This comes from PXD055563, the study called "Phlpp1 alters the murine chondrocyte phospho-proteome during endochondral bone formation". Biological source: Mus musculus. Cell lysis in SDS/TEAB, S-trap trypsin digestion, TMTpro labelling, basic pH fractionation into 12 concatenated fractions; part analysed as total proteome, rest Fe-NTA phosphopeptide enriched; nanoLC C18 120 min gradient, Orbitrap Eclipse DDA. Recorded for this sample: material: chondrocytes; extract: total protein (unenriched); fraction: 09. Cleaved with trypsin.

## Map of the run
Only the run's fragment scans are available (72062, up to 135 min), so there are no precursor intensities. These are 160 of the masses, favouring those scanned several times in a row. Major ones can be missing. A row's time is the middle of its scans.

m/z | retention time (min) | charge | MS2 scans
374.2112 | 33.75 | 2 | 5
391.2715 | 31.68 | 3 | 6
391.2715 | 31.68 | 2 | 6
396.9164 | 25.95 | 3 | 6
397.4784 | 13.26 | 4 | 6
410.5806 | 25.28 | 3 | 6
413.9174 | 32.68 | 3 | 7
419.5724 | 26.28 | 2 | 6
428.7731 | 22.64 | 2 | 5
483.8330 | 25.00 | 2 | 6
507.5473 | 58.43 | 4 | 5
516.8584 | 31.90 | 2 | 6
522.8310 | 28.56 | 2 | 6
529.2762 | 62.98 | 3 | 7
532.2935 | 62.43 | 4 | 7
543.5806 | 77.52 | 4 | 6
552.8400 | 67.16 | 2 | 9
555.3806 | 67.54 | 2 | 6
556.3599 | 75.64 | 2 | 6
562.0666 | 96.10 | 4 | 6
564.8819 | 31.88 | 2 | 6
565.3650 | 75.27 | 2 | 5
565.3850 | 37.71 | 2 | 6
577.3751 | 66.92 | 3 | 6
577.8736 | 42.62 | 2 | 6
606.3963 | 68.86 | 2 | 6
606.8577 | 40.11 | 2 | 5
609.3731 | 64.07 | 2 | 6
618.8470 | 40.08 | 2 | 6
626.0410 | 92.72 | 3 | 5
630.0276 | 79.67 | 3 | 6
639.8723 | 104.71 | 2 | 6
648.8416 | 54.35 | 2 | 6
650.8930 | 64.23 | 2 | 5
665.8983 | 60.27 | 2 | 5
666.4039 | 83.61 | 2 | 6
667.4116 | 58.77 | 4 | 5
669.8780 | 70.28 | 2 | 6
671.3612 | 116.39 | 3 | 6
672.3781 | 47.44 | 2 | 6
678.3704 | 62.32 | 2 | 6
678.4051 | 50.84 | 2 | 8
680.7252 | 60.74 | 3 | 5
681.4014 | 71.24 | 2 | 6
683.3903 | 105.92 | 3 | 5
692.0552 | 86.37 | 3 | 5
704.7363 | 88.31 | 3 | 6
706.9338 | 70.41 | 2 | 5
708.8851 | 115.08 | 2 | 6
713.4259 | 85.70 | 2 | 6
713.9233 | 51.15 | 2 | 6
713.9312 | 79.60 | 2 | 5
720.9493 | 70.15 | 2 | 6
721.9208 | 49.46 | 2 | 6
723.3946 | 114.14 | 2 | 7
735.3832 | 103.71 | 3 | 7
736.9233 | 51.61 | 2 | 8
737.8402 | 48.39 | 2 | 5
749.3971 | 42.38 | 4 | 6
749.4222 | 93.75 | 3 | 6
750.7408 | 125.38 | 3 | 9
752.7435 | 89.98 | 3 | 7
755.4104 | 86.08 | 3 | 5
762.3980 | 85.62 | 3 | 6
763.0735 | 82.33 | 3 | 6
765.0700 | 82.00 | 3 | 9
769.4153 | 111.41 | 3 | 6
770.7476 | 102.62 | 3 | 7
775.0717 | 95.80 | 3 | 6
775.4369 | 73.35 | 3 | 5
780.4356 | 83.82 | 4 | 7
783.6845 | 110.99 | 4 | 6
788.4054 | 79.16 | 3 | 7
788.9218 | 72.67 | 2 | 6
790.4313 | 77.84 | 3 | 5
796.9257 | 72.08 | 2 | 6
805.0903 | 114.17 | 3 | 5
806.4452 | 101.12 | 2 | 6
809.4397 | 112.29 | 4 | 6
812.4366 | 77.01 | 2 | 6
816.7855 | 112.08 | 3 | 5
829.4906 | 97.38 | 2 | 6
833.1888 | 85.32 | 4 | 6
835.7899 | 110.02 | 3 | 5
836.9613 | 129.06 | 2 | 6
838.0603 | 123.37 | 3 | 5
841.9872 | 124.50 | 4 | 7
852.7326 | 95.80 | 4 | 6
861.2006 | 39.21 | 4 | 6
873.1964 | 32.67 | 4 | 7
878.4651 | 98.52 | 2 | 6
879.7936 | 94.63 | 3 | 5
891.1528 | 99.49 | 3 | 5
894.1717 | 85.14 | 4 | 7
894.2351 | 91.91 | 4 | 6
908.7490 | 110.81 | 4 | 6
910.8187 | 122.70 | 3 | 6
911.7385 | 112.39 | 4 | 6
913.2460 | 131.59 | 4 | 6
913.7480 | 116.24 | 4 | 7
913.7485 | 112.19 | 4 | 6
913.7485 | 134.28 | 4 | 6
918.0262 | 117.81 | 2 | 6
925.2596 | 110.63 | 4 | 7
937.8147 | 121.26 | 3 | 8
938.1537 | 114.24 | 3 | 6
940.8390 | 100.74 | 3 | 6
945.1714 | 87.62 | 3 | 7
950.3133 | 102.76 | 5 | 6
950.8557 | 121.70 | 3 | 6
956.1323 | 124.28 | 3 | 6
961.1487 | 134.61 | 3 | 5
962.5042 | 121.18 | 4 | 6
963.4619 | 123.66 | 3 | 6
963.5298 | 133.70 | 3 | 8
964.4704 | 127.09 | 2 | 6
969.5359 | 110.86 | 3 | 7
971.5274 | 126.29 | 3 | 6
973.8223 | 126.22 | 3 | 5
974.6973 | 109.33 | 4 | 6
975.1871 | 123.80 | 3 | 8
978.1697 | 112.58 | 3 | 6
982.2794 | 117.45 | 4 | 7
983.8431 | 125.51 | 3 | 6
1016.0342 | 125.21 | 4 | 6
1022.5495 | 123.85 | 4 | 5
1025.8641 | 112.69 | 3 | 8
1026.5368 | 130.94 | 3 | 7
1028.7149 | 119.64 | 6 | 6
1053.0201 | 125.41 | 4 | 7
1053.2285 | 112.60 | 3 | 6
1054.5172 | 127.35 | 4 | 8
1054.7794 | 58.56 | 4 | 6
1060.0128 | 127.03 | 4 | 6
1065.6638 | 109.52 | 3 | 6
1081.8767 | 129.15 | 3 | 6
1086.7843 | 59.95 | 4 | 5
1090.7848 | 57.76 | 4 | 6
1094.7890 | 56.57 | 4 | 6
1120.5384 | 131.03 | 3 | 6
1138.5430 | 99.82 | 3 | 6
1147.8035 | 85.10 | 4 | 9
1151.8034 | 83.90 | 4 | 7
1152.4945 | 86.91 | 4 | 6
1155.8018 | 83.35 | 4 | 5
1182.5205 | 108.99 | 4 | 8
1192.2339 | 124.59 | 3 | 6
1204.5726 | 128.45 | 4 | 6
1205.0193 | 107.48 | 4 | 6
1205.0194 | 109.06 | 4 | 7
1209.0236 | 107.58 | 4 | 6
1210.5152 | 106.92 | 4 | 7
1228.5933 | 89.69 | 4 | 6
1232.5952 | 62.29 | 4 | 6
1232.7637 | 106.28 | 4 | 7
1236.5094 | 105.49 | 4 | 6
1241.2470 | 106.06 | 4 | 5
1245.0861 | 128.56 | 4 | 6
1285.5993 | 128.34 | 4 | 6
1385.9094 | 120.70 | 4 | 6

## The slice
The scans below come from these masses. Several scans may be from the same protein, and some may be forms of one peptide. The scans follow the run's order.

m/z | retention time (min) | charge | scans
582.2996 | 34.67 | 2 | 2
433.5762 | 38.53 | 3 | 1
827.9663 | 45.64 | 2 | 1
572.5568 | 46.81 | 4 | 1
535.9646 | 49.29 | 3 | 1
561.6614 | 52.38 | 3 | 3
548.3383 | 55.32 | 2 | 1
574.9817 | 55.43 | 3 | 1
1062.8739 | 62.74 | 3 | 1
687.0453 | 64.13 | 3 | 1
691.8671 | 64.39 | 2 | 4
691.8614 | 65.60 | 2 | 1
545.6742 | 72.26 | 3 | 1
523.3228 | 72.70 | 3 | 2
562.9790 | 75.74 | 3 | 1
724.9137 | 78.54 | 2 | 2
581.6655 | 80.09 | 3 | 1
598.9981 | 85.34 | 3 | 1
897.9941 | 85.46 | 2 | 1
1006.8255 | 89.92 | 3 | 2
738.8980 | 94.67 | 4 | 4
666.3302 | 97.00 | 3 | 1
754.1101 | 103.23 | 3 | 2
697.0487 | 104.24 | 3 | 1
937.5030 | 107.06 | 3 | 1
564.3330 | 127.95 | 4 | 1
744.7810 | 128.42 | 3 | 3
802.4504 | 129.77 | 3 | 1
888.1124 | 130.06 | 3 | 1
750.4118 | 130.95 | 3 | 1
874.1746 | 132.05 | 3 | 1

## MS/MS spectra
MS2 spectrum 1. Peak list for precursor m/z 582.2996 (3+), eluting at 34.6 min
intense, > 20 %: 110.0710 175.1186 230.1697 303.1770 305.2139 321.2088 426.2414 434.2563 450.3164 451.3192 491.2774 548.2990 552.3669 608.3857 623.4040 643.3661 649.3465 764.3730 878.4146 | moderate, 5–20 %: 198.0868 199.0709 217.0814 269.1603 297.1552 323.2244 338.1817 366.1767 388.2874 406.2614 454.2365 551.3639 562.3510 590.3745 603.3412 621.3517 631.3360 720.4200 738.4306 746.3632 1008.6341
Interpretation: (+304.21)-EGGTDNEDATK(+304.21)
Estimated confidence: confident, 99%
Close rivals: none found
Peak labels:
int TD-H2O	199.07
int TD	217.08
tag ion	305.21
a1	406.26
b1	434.26
y1	451.32
b2	491.28
b3	548.30
y2	552.37
a4	621.35
y3	623.40
b4-H2O	631.34
b4	649.35
y4-H2O	720.42
y4	738.43
b5-H2O	746.36
b5	764.37
b6	878.41

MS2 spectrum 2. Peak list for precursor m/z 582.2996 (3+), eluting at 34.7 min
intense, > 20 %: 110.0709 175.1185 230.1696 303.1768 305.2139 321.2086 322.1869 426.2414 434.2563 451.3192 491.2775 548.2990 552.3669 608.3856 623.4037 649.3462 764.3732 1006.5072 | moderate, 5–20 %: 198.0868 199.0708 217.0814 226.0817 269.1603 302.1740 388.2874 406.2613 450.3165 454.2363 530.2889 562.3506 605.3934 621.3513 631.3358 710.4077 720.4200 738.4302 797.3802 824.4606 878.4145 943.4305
Same precursor as scan 1 and at about the same time. Recurring here: that scan's b3, b4, b5, b6, y1, y2, y3 and y4.
Interpretation: (+304.21)-EGGTDNEDATK(+304.21)
Estimated confidence: confident, 99%
Close rivals: none found
Peak labels:
int TD-H2O	199.07
int TD	217.08
tag ion	305.21
a1	406.26
b1	434.26
y1	451.32
b2	491.28
b3-H2O	530.29
b3	548.30
y2	552.37
y3-H2O	605.39
a4	621.35
y3	623.40
b4-H2O	631.34
b4	649.35
y4-H2O	720.42
y4	738.43
b5	764.37
b6	878.41

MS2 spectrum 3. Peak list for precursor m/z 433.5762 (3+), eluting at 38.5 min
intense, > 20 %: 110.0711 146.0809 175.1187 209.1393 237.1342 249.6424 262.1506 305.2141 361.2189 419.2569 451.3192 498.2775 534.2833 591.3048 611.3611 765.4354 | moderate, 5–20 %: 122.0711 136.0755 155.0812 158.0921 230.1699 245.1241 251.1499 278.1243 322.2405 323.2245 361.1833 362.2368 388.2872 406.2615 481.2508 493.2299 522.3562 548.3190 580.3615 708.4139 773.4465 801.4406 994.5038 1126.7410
Interpretation: (+304.21)-GGDGPLHVSR
Estimated confidence: confident, 99%
Close rivals: none found
Peak labels:
imm. H	110.07
int GP	155.08
y1-NH3	158.09
y1	175.12
int HV-CO	209.14
int HV	237.13
y2-NH3	245.12
y4²⁺	249.64
int LH	251.15
y2	262.15
tag ion	305.21
y3	361.22
b1	362.24
b2	419.26
y4-NH3	481.25
y4	498.28
b3	534.28
b4	591.30
y5	611.36
y6	708.41
y7	765.44
a6	773.45
b6	801.44

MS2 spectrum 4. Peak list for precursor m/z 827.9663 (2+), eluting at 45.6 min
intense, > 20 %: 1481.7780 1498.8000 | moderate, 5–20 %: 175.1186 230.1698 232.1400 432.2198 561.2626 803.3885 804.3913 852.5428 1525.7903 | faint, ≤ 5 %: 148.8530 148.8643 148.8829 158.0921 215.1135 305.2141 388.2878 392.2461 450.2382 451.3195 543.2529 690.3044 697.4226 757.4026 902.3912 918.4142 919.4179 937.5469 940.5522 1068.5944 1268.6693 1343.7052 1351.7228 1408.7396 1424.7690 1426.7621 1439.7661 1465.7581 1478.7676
Interpretation: (+304.21)-K(+304.21)DLEEAEGR
Estimated confidence: confident, 99%
Close rivals: none found
Peak labels:
y1-NH3	158.09
y1	175.12
y2-NH3	215.11
y2	232.14
tag ion	305.21
y4	432.22
y5-H2O	543.25
y5	561.26
y6	690.30
y7	803.39
b2	852.54
y8	918.41

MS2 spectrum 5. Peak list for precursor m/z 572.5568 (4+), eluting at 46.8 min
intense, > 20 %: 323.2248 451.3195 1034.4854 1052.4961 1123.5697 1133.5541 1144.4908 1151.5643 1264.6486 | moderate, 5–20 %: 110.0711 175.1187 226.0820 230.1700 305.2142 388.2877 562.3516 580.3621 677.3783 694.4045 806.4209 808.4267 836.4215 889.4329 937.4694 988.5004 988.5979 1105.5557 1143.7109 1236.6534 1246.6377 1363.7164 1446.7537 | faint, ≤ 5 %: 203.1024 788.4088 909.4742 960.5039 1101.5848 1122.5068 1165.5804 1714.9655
Interpretation: (+304.21)-YGSSHTDVIVTENEK(+304.21)
Estimated confidence: confident, 99%
Close rivals: none found
Peak labels:
imm. H	110.07
tag ion	305.21
y1	451.32
y2-H2O	562.35
y2	580.36
y3-NH3	677.38
y3	694.40
b12-H2O²⁺	788.41
y4-NH3	806.42
a5	808.43
b5	836.42
a6	909.47
b6	937.47
b7-H2O	1034.49
b7	1052.50
a8	1123.57
b8-H2O	1133.55
b8	1151.56
a9	1236.65
b9-H2O	1246.64
b9	1264.65
b10	1363.72
b11-H2O	1446.75

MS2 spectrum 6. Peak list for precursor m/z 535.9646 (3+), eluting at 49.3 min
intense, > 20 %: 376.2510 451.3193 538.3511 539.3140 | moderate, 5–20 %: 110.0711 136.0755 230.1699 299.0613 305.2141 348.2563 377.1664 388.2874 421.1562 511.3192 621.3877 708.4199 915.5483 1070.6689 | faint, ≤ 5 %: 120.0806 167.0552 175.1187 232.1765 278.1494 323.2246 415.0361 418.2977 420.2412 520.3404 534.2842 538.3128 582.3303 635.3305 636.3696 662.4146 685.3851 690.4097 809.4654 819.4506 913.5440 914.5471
Interpretation: (+304.21)-AYPPTSM(+15.99)SK(+304.21)
Estimated confidence: confident, 99%
Close rivals: none found
Peak labels:
imm. Y	136.08
tag ion	305.21
a1	348.26
b1	376.25
y1	451.32
a2	511.32
y2-H2O	520.34
y7²⁺	534.28
y2	538.35
b2	539.31
y3-CH4SO	621.39
b3	636.37
y3	685.39
y4-CH4SO	708.42
y5-CH4SO	809.47

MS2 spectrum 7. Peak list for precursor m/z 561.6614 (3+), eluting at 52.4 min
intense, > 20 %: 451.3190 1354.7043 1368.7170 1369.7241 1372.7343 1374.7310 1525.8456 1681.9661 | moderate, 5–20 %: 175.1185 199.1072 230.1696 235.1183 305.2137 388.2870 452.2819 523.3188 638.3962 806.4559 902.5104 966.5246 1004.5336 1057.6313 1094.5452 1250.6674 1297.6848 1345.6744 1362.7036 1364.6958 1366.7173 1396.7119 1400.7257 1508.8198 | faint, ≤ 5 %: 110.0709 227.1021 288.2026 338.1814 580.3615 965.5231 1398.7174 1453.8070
Interpretation: (+304.21)-FAPTRPEEK(+304.21)
Estimated confidence: probable, 90%
Close rivals: none found
Peak labels:
tag ion	305.21
y1	451.32
b1	452.28
b2	523.32
y2	580.36
y4	806.46

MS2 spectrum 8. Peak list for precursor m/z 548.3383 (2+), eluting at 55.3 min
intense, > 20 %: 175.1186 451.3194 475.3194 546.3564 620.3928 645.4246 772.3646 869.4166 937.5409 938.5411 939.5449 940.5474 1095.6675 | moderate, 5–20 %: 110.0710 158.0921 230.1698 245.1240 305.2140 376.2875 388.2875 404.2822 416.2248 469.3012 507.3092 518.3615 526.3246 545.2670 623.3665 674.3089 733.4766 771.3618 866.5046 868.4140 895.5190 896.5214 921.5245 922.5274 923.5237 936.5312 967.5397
Interpretation: (+304.21)-TTILTSR
Estimated confidence: possible, 50%
Close rivals: none found
Peak labels:
y1-NH3	158.09
y1	175.12
y2-NH3	245.12
tag ion	305.21
b2	507.31
b3	620.39
b4	733.48
prec	1095.67

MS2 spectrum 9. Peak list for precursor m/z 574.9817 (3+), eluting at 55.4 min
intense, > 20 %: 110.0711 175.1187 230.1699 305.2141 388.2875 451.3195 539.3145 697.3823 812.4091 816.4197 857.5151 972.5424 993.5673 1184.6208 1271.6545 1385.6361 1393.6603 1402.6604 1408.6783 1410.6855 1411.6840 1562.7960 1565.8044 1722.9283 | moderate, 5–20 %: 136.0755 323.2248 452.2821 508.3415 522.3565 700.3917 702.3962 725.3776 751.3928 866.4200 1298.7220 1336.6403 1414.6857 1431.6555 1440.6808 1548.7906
Interpretation: (+304.21)-FSPDDK(+304.21)YSR
Estimated confidence: confident, 99%
Close rivals: none found
Peak labels:
imm. Y	136.08
y1	175.12
tag ion	305.21
b1	452.28
b2	539.31
b4	751.39
y4	857.52
b5	866.42
y5	972.54
y7	1184.62
y8	1271.65
b6	1298.72
prec	1722.93

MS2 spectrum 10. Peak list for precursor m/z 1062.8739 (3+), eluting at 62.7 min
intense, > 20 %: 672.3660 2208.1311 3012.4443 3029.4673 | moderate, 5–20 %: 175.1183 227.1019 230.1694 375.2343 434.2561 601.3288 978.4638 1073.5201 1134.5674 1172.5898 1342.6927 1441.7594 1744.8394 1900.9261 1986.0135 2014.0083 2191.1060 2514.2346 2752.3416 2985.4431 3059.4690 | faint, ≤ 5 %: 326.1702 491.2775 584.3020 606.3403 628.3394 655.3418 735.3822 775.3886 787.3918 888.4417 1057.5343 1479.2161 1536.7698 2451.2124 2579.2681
Interpretation: (+304.21)-ETAEQDRPSPNNTVGLVGQTDAPEVTR isolated at M+1
Estimated confidence: confident, 99%
Close rivals: none found
Peak labels:
y1	175.12
int PE	227.10
int PEV	326.17
y3	375.23
b1	434.26
y5-NH3	584.30
y5	601.33
b3	606.34
y6-NH3	655.34
y6	672.37
b4	735.38
y7	787.39
y8	888.44
b6	978.46
y10	1073.52
b7	1134.57
y11	1172.59
y13	1342.69
y14	1441.76
b13	1744.84
b15	1900.93
a16	1986.01
b16	2014.01
y21-NH3	2191.11
y21	2208.13
y23	2451.21
b21	2514.23
y26	2752.34

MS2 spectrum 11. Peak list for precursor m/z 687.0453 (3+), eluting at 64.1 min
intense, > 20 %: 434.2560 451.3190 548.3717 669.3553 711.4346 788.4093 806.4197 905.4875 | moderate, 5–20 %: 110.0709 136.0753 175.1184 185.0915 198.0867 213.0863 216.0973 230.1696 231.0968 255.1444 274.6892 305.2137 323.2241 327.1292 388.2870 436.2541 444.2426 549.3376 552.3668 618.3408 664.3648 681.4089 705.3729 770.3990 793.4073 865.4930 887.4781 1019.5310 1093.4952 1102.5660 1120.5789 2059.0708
Interpretation: (+304.21)-EPSSTVNTEVYPK(+304.21)
Estimated confidence: confident, 99%
Close rivals: none found
Peak labels:
imm. Y	136.08
int PS	185.09
int NT-H2O	198.09
int TE-H2O	213.09
int NT	216.10
int TE	231.10
y2²⁺	274.69
tag ion	305.21
b1	434.26
y1	451.32
y2	548.37
b3	618.34
b4	705.37
y3	711.43
b5-H2O	788.41
b5	806.42
b6-H2O	887.48
b6	905.49
b7	1019.53
b8-H2O	1102.57
b8	1120.58

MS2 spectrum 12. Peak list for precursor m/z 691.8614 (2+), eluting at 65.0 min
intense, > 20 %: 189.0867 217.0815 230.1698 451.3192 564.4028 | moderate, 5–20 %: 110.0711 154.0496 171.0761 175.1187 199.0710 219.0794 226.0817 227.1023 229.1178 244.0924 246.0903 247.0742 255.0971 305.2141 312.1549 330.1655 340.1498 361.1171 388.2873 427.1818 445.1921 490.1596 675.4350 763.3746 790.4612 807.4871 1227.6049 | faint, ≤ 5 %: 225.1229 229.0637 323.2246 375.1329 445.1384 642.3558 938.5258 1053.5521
Interpretation: SEIDMNEIK(+304.21)
Estimated confidence: confident, 99%
Close rivals: none found
Peak labels:
a2	189.09
b2-H2O	199.07
b2	217.08
int DM-CO	219.08
int NE-H2O	226.08
int ID	229.12
int NE	244.09
int MN	246.09
int DM	247.07
tag ion	305.21
b3-H2O	312.15
b3	330.17
int DMN	361.12
int MNE	375.13
b4-H2O	427.18
b4	445.19
y1	451.32
int DMNE	490.16
y2	564.40
y3-H2O	675.44
y4-NH3	790.46
y4	807.49
y5	938.53
y6	1053.55

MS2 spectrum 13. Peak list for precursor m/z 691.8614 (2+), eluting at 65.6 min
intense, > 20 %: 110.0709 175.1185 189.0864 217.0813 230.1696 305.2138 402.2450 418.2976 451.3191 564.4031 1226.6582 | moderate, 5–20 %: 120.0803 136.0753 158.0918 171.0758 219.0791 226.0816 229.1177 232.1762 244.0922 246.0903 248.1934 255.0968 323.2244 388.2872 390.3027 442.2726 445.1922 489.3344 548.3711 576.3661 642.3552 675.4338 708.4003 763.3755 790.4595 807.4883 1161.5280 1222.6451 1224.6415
The same precursor as scan 12. Shared peaks include that scan's b2, b4, y1, y2 and y4.
Interpretation: SEIDMNEIK(+304.21)
Estimated confidence: confident, 99%
Close rivals: none found
Peak labels:
a2	189.09
b2	217.08
tag ion	305.21
b4	445.19
y1	451.32
y2	564.40
y3-H2O	675.43
y4-NH3	790.46
y4	807.49

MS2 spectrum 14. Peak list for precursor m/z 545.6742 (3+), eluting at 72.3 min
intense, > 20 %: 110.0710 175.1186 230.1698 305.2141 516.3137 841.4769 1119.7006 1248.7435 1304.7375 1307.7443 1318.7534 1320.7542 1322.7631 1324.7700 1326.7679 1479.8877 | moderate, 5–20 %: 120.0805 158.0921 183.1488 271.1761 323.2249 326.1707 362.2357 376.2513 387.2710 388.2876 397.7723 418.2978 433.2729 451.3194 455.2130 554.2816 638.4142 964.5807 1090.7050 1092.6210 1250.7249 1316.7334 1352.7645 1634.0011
Interpretation: (+304.21)-GK(+304.21)PLDEVLR
Estimated confidence: confident, 99%
Close rivals: none found
Peak labels:
y1-NH3	158.09
y1	175.12
y2-NH3	271.18
tag ion	305.21
int PLD	326.17
b1	362.24
y3	387.27
b2²⁺	397.77
int PLDE	455.21
y4	516.31
int PLDEV	554.28
y7	841.48
b5	1119.70
b6	1248.74

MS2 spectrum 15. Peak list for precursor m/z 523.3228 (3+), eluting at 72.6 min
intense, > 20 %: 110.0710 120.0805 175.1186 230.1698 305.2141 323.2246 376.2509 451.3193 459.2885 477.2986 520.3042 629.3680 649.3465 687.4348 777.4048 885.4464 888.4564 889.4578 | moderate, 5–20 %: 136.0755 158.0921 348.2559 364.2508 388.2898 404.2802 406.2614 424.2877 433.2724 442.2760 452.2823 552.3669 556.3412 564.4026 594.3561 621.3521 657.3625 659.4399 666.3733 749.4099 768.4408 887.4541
Interpretation: (+304.21)-ATPILSETK(+304.21)
Estimated confidence: confident, 99%
Close rivals: none found
Peak labels:
tag ion	305.21
a1	348.26
b1	376.25
y1	451.32
b2-H2O	459.29
b2	477.30
y2	552.37
b3-H2O	556.34
a4	659.44
b4	687.43
y4	768.44

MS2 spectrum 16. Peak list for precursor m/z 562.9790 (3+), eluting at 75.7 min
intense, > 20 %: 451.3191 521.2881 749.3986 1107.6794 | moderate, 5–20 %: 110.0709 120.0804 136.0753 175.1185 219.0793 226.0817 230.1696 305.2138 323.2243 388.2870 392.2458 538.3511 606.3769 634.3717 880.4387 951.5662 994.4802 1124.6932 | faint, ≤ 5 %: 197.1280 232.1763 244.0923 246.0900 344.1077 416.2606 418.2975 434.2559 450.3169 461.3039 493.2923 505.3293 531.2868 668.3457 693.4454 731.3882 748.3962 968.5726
Against scan 12, this peptide measures about 304.21 Da heavier. Shared peaks include that scan's y1. Moved by the same mass: that scan's b2 to 521.29, b3 to 634.37, b4 to 749.40.
Interpretation: (+304.21)-SEIDMNEIK(+304.21)
Estimated confidence: confident, 99%
Close rivals: none found
Peak labels:
int NE-H2O	226.08
int NE	244.09
int MN	246.09
tag ion	305.21
b1	392.25
y1	451.32
a2	493.29
b2	521.29
a3	606.38
b3	634.37
y3	693.45
b4-H2O	731.39
b4	749.40
b5	880.44
b6	994.48

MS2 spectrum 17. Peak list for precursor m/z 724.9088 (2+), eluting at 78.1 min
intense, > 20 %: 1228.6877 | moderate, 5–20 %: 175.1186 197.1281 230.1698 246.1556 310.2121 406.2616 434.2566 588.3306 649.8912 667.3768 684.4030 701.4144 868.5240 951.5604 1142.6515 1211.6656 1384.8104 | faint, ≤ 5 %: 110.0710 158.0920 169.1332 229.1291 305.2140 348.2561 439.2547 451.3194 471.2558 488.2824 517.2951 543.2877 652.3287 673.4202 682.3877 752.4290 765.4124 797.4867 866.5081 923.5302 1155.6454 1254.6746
Interpretation: (+304.21)-EM(+15.99)AIPVLEAR
Estimated confidence: confident, 99%
Close rivals: none found
Peak labels:
y1-NH3	158.09
y1	175.12
y2-NH3	229.13
y2	246.16
tag ion	305.21
int IPV	310.21
a1	406.26
b1	434.26
int PVLE	439.25
y4-NH3	471.26
y4	488.28
b2-CH4SO	517.30
b3-CH4SO	588.33
b3	652.33
y6-NH3	667.38
y6	684.40
b4-CH4SO	701.41
b4	765.41
y7	797.49
y8	868.52
y9-CH4SO	951.56

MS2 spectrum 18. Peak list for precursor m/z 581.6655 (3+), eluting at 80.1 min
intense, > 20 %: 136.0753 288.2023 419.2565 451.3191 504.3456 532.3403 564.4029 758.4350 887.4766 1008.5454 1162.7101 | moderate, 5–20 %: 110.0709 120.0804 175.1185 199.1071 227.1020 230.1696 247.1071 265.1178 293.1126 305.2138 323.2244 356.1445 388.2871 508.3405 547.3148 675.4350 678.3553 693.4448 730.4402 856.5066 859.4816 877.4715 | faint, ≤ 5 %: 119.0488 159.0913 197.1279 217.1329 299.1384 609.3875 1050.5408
Interpretation: (+304.21)-NLPEEYELK(+304.21)
Estimated confidence: confident, 99%
Close rivals: none found
Peak labels:
imm. Y	136.08
int PE-CO	199.11
int PE	227.10
int EY-CO	265.12
int EY	293.11
tag ion	305.21
int PEE	356.14
b1	419.26
y1	451.32
a2	504.35
b2	532.34
y2	564.40
y3-H2O	675.44
y3	693.44
a4	730.44
b4	758.44
y4	856.51
a5	859.48
b5	887.48
b6	1050.54

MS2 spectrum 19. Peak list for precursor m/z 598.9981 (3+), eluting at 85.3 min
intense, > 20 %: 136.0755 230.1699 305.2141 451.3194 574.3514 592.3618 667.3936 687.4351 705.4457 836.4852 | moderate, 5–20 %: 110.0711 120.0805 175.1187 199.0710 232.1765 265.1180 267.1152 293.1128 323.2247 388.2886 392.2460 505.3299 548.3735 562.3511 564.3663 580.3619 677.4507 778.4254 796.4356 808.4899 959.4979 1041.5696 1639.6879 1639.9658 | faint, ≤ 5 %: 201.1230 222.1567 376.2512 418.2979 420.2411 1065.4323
Interpretation: (+304.21)-SLSLMYESEK(+304.21)
Estimated confidence: confident, 99%
Close rivals: none found
Peak labels:
imm. Y	136.08
int LS	201.12
int YE-CO	265.12
int YE	293.11
tag ion	305.21
b1	392.25
y1	451.32
b2	505.33
y2-H2O	562.35
a3	564.37
b3-H2O	574.35
y2	580.36
b3	592.36
y3	667.39
a4	677.45
b4-H2O	687.44
b4	705.45
y4-H2O	778.43
y4	796.44
a5	808.49
b5	836.49
y5	959.50

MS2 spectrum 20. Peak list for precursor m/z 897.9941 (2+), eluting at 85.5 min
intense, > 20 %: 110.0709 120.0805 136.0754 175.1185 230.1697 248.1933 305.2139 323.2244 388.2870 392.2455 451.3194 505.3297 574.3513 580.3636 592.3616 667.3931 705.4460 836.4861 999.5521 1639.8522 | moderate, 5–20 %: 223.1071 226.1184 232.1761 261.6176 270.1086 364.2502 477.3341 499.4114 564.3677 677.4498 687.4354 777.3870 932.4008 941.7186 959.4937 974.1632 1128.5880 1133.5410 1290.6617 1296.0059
Same neutral mass as scan 19, at another charge and at about the same time. Recurring here: that scan's b2, b3, b4, b5, y1, y2, y3 and y5.
Interpretation: (+304.21)-SLSLMYESEK(+304.21)
Estimated confidence: confident, 99%
Close rivals: none found
Peak labels:
imm. Y	136.08
tag ion	305.21
a1	364.25
b1	392.25
y1	451.32
a2	477.33
b2	505.33
a3	564.37
b3-H2O	574.35
y2	580.36
b3	592.36
y3	667.39
a4	677.45
b4-H2O	687.44
b4	705.45
b5	836.49
y5	959.49
b6	999.55
b7	1128.59
y8	1290.66

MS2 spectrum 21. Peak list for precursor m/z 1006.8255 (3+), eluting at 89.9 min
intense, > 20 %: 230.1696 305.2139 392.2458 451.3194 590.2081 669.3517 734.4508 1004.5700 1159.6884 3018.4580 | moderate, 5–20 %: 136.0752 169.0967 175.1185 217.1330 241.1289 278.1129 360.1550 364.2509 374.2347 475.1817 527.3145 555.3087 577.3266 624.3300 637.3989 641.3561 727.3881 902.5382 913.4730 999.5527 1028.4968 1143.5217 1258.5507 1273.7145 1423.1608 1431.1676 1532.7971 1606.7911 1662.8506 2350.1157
Interpretation: (+304.21)-SYNPFDDDVEEEDTRPAPWK(+304.21)
Estimated confidence: confident, 99%
Close rivals: none found
Peak labels:
imm. Y	136.08
int PA	169.10
int YN	278.11
tag ion	305.21
int PFD	360.16
a1	364.25
b1	392.25
y1	451.32
int PFDD	475.18
a2	527.31
b2	555.31
int PFDDD	590.21
y2	637.40
a3	641.36
b3	669.35
y3	734.45
y5	902.54
b5	913.47
b6	1028.50
b7	1143.52
y7	1159.69
b8	1258.55
y10	1532.80
y17	2350.12
prec	3018.46

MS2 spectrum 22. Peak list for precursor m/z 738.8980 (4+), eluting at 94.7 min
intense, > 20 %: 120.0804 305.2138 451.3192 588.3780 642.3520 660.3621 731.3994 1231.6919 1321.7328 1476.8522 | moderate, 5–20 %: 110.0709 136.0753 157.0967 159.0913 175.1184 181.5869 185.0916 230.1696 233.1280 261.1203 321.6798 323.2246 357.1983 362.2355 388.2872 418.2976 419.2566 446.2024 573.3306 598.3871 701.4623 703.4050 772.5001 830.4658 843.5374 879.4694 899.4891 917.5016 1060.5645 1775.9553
Interpretation: (+304.21)-GGPGSAVSPYPSFNVSSDVAALHK(+304.21)
Estimated confidence: confident, 99%
Close rivals: none found
Peak labels:
imm. H	110.07
imm. F	120.08
imm. Y	136.08
int SP-CO	157.10
int SP	185.09
tag ion	305.21
b1	362.24
b2	419.26
int PSFN	446.20
y1	451.32
b4	573.33
y2	588.38
b5-H2O	642.35
b5	660.36
y3	701.46
a6	703.41
b6	731.40
y4	772.50
b7	830.47
y5	843.54
y14-H2O²⁺	879.47
b8-H2O	899.49
b8	917.50
y9	1231.69
y14	1775.96

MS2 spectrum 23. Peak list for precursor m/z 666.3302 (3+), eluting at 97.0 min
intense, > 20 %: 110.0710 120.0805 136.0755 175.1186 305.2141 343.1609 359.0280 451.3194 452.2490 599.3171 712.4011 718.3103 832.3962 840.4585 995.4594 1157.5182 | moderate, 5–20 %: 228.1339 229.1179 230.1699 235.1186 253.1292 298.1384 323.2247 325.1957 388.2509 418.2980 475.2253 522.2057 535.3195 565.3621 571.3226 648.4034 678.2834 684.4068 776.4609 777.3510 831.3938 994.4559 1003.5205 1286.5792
Interpretation: (+304.21)-M(+15.99)FLQYYLNEQGDR
Estimated confidence: confident, 99%
Close rivals: none found
Peak labels:
imm. F	120.08
imm. Y	136.08
y1	175.12
int LN	228.13
tag ion	305.21
b1	452.25
y4	475.23
b2-CH4SO	535.32
a2	571.32
b2	599.32
b3-CH4SO	648.40
a3	684.41
b3	712.40
y6	718.31
b4-CH4SO	776.46
y7	831.39
b4	840.46
y8	994.46
b5	1003.52
y9	1157.52

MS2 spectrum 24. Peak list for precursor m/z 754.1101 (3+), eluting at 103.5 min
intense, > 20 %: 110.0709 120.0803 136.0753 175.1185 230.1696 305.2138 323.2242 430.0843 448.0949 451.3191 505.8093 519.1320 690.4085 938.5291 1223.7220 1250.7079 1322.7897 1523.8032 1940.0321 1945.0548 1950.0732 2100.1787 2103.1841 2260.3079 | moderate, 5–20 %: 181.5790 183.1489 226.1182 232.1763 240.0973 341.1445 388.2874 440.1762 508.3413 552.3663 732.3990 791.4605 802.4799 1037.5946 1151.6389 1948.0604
Interpretation: (+304.21)-K(+304.21)GTDVNVFTTILTSR
Estimated confidence: confident, 99%
Close rivals: none found
Peak labels:
imm. F	120.08
y1	175.12
tag ion	305.21
b4²⁺	505.81
y6	690.41
y7	791.46
y8	938.53
y9	1037.59
y10	1151.64
b6	1223.72
y11	1250.71
b7	1322.79
y14	1523.80
prec	2260.31

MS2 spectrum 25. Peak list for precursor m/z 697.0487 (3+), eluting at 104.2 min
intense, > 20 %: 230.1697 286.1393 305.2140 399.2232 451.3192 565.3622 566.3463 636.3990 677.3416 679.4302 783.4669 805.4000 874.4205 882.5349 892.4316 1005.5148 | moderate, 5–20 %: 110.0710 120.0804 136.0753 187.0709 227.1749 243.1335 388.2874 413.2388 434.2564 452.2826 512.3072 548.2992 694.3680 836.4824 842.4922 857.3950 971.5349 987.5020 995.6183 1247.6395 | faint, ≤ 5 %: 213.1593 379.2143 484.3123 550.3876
Interpretation: (+304.21)-ENEQSLLEYLDK(+304.21)
Estimated confidence: confident, 99%
Close rivals: none found
Peak labels:
imm. Y	136.08
int LL	227.17
int LE	243.13
tag ion	305.21
y4-NH3²⁺	413.24
b1	434.26
y1	451.32
b2	548.30
y2	566.35
b3	677.34
y3	679.43
b4	805.40
y4	842.49
b5-H2O	874.42
b5	892.43
y5	971.53
b6-H2O	987.50
b6	1005.51
b8	1247.64

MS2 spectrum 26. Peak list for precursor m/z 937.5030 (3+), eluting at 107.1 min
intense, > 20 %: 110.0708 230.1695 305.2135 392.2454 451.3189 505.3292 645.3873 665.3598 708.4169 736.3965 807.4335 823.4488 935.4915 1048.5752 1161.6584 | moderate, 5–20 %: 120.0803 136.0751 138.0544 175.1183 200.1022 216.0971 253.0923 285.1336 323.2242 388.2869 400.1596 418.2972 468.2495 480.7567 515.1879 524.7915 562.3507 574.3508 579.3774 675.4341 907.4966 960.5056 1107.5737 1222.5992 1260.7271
Interpretation: (+304.21)-SIC(+57.02)AAQILVTNLDFHDEQK(+304.21)
Estimated confidence: confident, 99%
Close rivals: none found
Peak labels:
imm. H	110.07
imm. F	120.08
int AQ	200.10
int TN	216.10
int HD	253.09
int FH	285.13
tag ion	305.21
b1	392.25
int DFH	400.16
y1	451.32
y5²⁺	480.76
b2	505.33
int DFHD	515.19
y2-NH3	562.35
y2	579.38
b3	665.36
y3	708.42
b4	736.40
b5	807.43
y4	823.45
a6	907.50
b6	935.49
y5	960.51
b7	1048.58
y6	1107.57
b8	1161.66
y7	1222.60
b9	1260.73

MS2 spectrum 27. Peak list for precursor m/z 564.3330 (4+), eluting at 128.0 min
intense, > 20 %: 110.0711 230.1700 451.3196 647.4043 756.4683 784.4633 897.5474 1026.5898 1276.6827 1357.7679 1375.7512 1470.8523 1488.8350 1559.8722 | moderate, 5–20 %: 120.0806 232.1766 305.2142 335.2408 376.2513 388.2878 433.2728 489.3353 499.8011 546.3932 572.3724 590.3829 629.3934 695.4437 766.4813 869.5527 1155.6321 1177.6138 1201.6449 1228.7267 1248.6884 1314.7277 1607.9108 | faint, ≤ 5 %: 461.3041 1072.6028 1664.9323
Interpretation: (+304.21)-ALTGHLEEVVLAMLK(+304.21) and a sodium ion in place of a proton (+21.982 Da), position not fixed by the fragments
Estimated confidence: probable, 90%
Close rivals: none found
Peak labels:
imm. H	110.07
tag ion	305.21
b1	376.25
y1	451.32
b2	489.34
y2-H2O	546.39
b3-H2O	572.37
b3	590.38
b4-H2O	629.39
b4	647.40
y3	695.44
a5	756.47
y4	766.48
b5	784.46
a6	869.55
b6	897.55
b7	1026.59
b8	1177.61
y8	1228.73
a9	1248.69
b9	1276.68
y9	1357.77
b10	1375.75
y10	1470.85
b11	1488.84
b12	1559.87
y11	1607.91
y12	1664.93

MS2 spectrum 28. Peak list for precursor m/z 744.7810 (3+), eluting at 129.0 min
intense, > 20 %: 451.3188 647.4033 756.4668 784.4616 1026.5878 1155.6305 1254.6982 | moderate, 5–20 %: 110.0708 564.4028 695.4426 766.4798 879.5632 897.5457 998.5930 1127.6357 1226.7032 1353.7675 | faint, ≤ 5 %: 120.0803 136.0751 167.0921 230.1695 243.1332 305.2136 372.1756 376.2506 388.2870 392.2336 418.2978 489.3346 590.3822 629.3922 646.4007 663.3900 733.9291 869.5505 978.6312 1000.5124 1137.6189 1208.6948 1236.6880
Relative to scan 27, this peptide measures about 21.98 Da lighter. Recurring here: that scan's b3, b4, b5, b6, b7, y1, y3 and y4. Shifted by that mass: that scan's b8 to 1155.63, b9 to 1254.70, b10 to 1353.77.
Interpretation: (+304.21)-ALTGHLEEVVLAMLK(+304.21)
Estimated confidence: confident, 99%
Close rivals: none found
Peak labels:
imm. H	110.07
int LE	243.13
tag ion	305.21
int LEE	372.18
b1	376.25
y1	451.32
b2	489.33
y2	564.40
b3	590.38
b4-H2O	629.39
b4	647.40
y3	695.44
b11²⁺	733.93
a5	756.47
y4	766.48
b5	784.46
a6	869.55
y5	879.56
b6	897.55
y6	978.63
a7	998.59
b7	1026.59
a8	1127.64
b8-H2O	1137.62
b8	1155.63
a9	1226.70
b9-H2O	1236.69
b9	1254.70
b10	1353.77

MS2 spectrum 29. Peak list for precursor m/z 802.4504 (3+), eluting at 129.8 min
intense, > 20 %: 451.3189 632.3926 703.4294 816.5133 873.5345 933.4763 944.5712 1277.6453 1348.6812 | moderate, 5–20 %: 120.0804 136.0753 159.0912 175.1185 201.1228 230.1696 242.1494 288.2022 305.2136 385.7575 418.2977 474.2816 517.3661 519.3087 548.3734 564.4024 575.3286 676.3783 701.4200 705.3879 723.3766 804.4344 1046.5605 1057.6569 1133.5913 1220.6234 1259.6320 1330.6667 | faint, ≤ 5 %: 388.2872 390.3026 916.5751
Interpretation: (+304.21)-IVDAIGAIAGSSLEQTTWLR
Estimated confidence: confident, 99%
Close rivals: none found
Peak labels:
imm. W	159.09
y1	175.12
int SL	201.12
int AIG	242.15
y2	288.20
tag ion	305.21
a1	390.30
b1	418.30
y3	474.28
b2	517.37
y4	575.33
b3	632.39
y5	676.38
b4	703.43
y6	804.43
b5	816.51
b6	873.53
a7	916.58
y7	933.48
b7	944.57
y8	1046.56
b8	1057.66
y9	1133.59
y10	1220.62
y11-H2O	1259.63
y11	1277.65
y12-H2O	1330.67
y12	1348.68

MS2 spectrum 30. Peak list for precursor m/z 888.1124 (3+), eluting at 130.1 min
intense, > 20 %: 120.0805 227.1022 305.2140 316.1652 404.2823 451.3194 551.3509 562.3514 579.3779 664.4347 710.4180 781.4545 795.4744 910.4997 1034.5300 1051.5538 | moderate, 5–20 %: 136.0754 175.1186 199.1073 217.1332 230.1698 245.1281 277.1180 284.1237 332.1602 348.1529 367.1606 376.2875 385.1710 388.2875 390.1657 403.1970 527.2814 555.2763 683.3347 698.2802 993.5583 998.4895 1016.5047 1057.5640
Interpretation: (+42.01)-MTPEGTGLQFVSPFAFEAMQK(+304.21)
Estimated confidence: probable, 90%
Close rivals: none found
Peak labels:
imm. F	120.08
int PEG	284.12
tag ion	305.21
int PFA	316.17
int SPF	332.16
int AFE	348.15
int TPEG	385.17
int SPFA	403.20
y1	451.32
int PEGTGL	555.28
y2-NH3	562.35
y2	579.38
b7-H2O	698.28
y3	710.42
y4	781.45
y5	910.50
y6	1057.56

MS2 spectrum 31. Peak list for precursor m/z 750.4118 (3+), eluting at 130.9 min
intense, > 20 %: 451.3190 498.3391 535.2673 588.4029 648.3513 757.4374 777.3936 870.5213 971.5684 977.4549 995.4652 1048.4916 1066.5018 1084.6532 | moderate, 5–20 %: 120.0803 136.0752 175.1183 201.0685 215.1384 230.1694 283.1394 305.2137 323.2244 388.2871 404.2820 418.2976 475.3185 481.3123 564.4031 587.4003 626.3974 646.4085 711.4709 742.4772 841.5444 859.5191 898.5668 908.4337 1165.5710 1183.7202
Interpretation: (+304.21)-DDLEMSAVITIMQPILR
Estimated confidence: confident, 99%
Close rivals: none found
Peak labels:
y1	175.12
int IT	215.14
tag ion	305.21
y4-NH3	481.31
y4	498.34
b2	535.27
y5	626.40
b3	648.35
y6	757.44
b4	777.39
y7	870.52
b5	908.43
y8	971.57
b6-H2O	977.45
b6	995.47
b7-H2O	1048.49
b7	1066.50
y9	1084.65
b8	1165.57
y10	1183.72

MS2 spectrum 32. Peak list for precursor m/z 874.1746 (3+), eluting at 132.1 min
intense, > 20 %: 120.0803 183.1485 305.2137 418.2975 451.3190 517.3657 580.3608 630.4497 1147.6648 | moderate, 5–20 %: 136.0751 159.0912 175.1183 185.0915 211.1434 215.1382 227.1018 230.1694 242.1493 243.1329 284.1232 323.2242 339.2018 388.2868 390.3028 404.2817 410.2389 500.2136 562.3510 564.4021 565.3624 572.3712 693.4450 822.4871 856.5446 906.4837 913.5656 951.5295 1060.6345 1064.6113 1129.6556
Interpretation: (+304.21)-IVLPEGFSPIQALEELEK(+304.21)
Estimated confidence: confident, 99%
Close rivals: none found
Peak labels:
imm. F	120.08
int LP-CO	183.15
int SP	185.09
int LP	211.14
int LE-CO	215.14
int PE	227.10
int IQ	242.15
int LE	243.13
int PEG	284.12
tag ion	305.21
int PIQ	339.20
a1	390.30
int PIQA	410.24
b1	418.30
y1	451.32
b2	517.37
y2-H2O	562.35
y2	580.36
b3	630.45
y3	693.45
y4	822.49
b5	856.54
b6	913.57
y5	951.53
b7	1060.63
y6	1064.61
b8-H2O	1129.66
b8	1147.66

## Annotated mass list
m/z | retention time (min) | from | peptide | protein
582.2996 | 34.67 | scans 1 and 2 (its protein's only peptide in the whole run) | (+304.21)-EGGTDNEDATK(+304.21) | Cgnl1 (rests on one peptide)
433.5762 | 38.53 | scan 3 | (+304.21)-GGDGPLHVSR | Chdh
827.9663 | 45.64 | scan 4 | (+304.21)-K(+304.21)DLEEAEGR | Aldh18a1
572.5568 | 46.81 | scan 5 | (+304.21)-YGSSHTDVIVTENEK(+304.21) | Aldh18a1
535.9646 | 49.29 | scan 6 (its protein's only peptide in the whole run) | (+304.21)-AYPPTSM(+15.99)SK(+304.21) | Naxe (rests on one peptide)
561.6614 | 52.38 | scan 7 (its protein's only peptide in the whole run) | (+304.21)-FAPTRPEEK(+304.21) | Uqcc2 (rests on one peptide)
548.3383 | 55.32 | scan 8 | (+304.21)-TTILTSR (uncertain) | Anxa1, if the peptide is right
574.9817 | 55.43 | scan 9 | (+304.21)-FSPDDK(+304.21)YSR | Nop10
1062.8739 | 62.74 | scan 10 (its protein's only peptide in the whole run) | (+304.21)-ETAEQDRPSPNNTVGLVGQTDAPEVTR isolated at M+1 | Ints2 (rests on one peptide)
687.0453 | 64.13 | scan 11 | (+304.21)-EPSSTVNTEVYPK(+304.21) | Snap29
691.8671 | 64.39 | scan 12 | SEIDMNEIK(+304.21) | Anxa1
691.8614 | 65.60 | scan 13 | SEIDMNEIK(+304.21) | Anxa1
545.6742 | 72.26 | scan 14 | (+304.21)-GK(+304.21)PLDEVLR | Anxa1
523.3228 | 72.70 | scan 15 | (+304.21)-ATPILSETK(+304.21) | Msh6
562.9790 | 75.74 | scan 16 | (+304.21)-SEIDMNEIK(+304.21) | Anxa1
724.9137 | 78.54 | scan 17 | (+304.21)-EM(+15.99)AIPVLEAR | Aldh18a1
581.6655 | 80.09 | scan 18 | (+304.21)-NLPEEYELK(+304.21) | Msh6
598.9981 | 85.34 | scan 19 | (+304.21)-SLSLMYESEK(+304.21) | Snap29
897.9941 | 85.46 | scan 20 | (+304.21)-SLSLMYESEK(+304.21) | Snap29
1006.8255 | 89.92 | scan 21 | (+304.21)-SYNPFDDDVEEEDTRPAPWK(+304.21) | Snap29
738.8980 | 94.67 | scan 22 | (+304.21)-GGPGSAVSPYPSFNVSSDVAALHK(+304.21) | Anxa1
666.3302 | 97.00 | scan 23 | (+304.21)-M(+15.99)FLQYYLNEQGDR | Nop10
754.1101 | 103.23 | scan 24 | (+304.21)-K(+304.21)GTDVNVFTTILTSR | Anxa1
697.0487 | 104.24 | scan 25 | (+304.21)-ENEQSLLEYLDK(+304.21) | Msh6
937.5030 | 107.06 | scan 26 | (+304.21)-SIC(+57.02)AAQILVTNLDFHDEQK(+304.21) | Aldh18a1
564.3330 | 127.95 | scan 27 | (+304.21)-ALTGHLEEVVLAMLK(+304.21) plus a sodium ion in place of a proton (+21.982 Da), site not determined | Anxa1
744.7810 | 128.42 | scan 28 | (+304.21)-ALTGHLEEVVLAMLK(+304.21) | Anxa1
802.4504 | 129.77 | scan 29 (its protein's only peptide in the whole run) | (+304.21)-IVDAIGAIAGSSLEQTTWLR | Dop1a (rests on one peptide)
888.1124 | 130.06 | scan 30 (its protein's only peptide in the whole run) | (+42.01)-MTPEGTGLQFVSPFAFEAMQK(+304.21) | Ints2 (rests on one peptide)
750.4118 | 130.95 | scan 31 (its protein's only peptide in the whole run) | (+304.21)-DDLEMSAVITIMQPILR | Itpr1 (rests on one peptide)
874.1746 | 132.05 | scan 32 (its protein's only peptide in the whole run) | (+304.21)-IVLPEGFSPIQALEELEK(+304.21) | Wdr81 (rests on one peptide)

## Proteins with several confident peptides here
- Scans 4, 5, 17 and 26: 4 peptides of Delta-1-pyrroline-5-carboxylate synthase (Aldh18a1, Q9Z110). These scans cover residues 150-159, 181-199, 409-417 and 691-705 of its 795 residues.
- Scans 9 and 23: 2 peptides of H/ACA ribonucleoprotein complex subunit 3 (Nop10, Q9CQS2). These scans cover residues 1-13 and 35-43 of its 64 residues.
- Scans 10 and 30: 2 peptides of Integrator complex subunit 2 (Ints2, Q80UK8). These scans cover residues 1-21 and 891-917 of its 1198 residues.
- Scans 11, 19, 20 and 21: 3 peptides of Synaptosomal-associated protein 29 (Snap29, Q9ERB0). These scans cover residues 7-26, 63-72 and 181-193 of its 260 residues.
- Scans 12, 13, 14, 16, 22, 24, 27 and 28: 5 peptides of Annexin A1 (Anxa1, P10107). These scans cover residues 30-53, 89-97, 99-113, 214-228 and 304-312 of its 346 residues. Scan 8 may belong here too.
- Scans 15, 18 and 25: 3 peptides of DNA mismatch repair protein Msh6 (Msh6, P54276). These scans cover residues 325-333, 943-954 and 986-994 of its 1358 residues.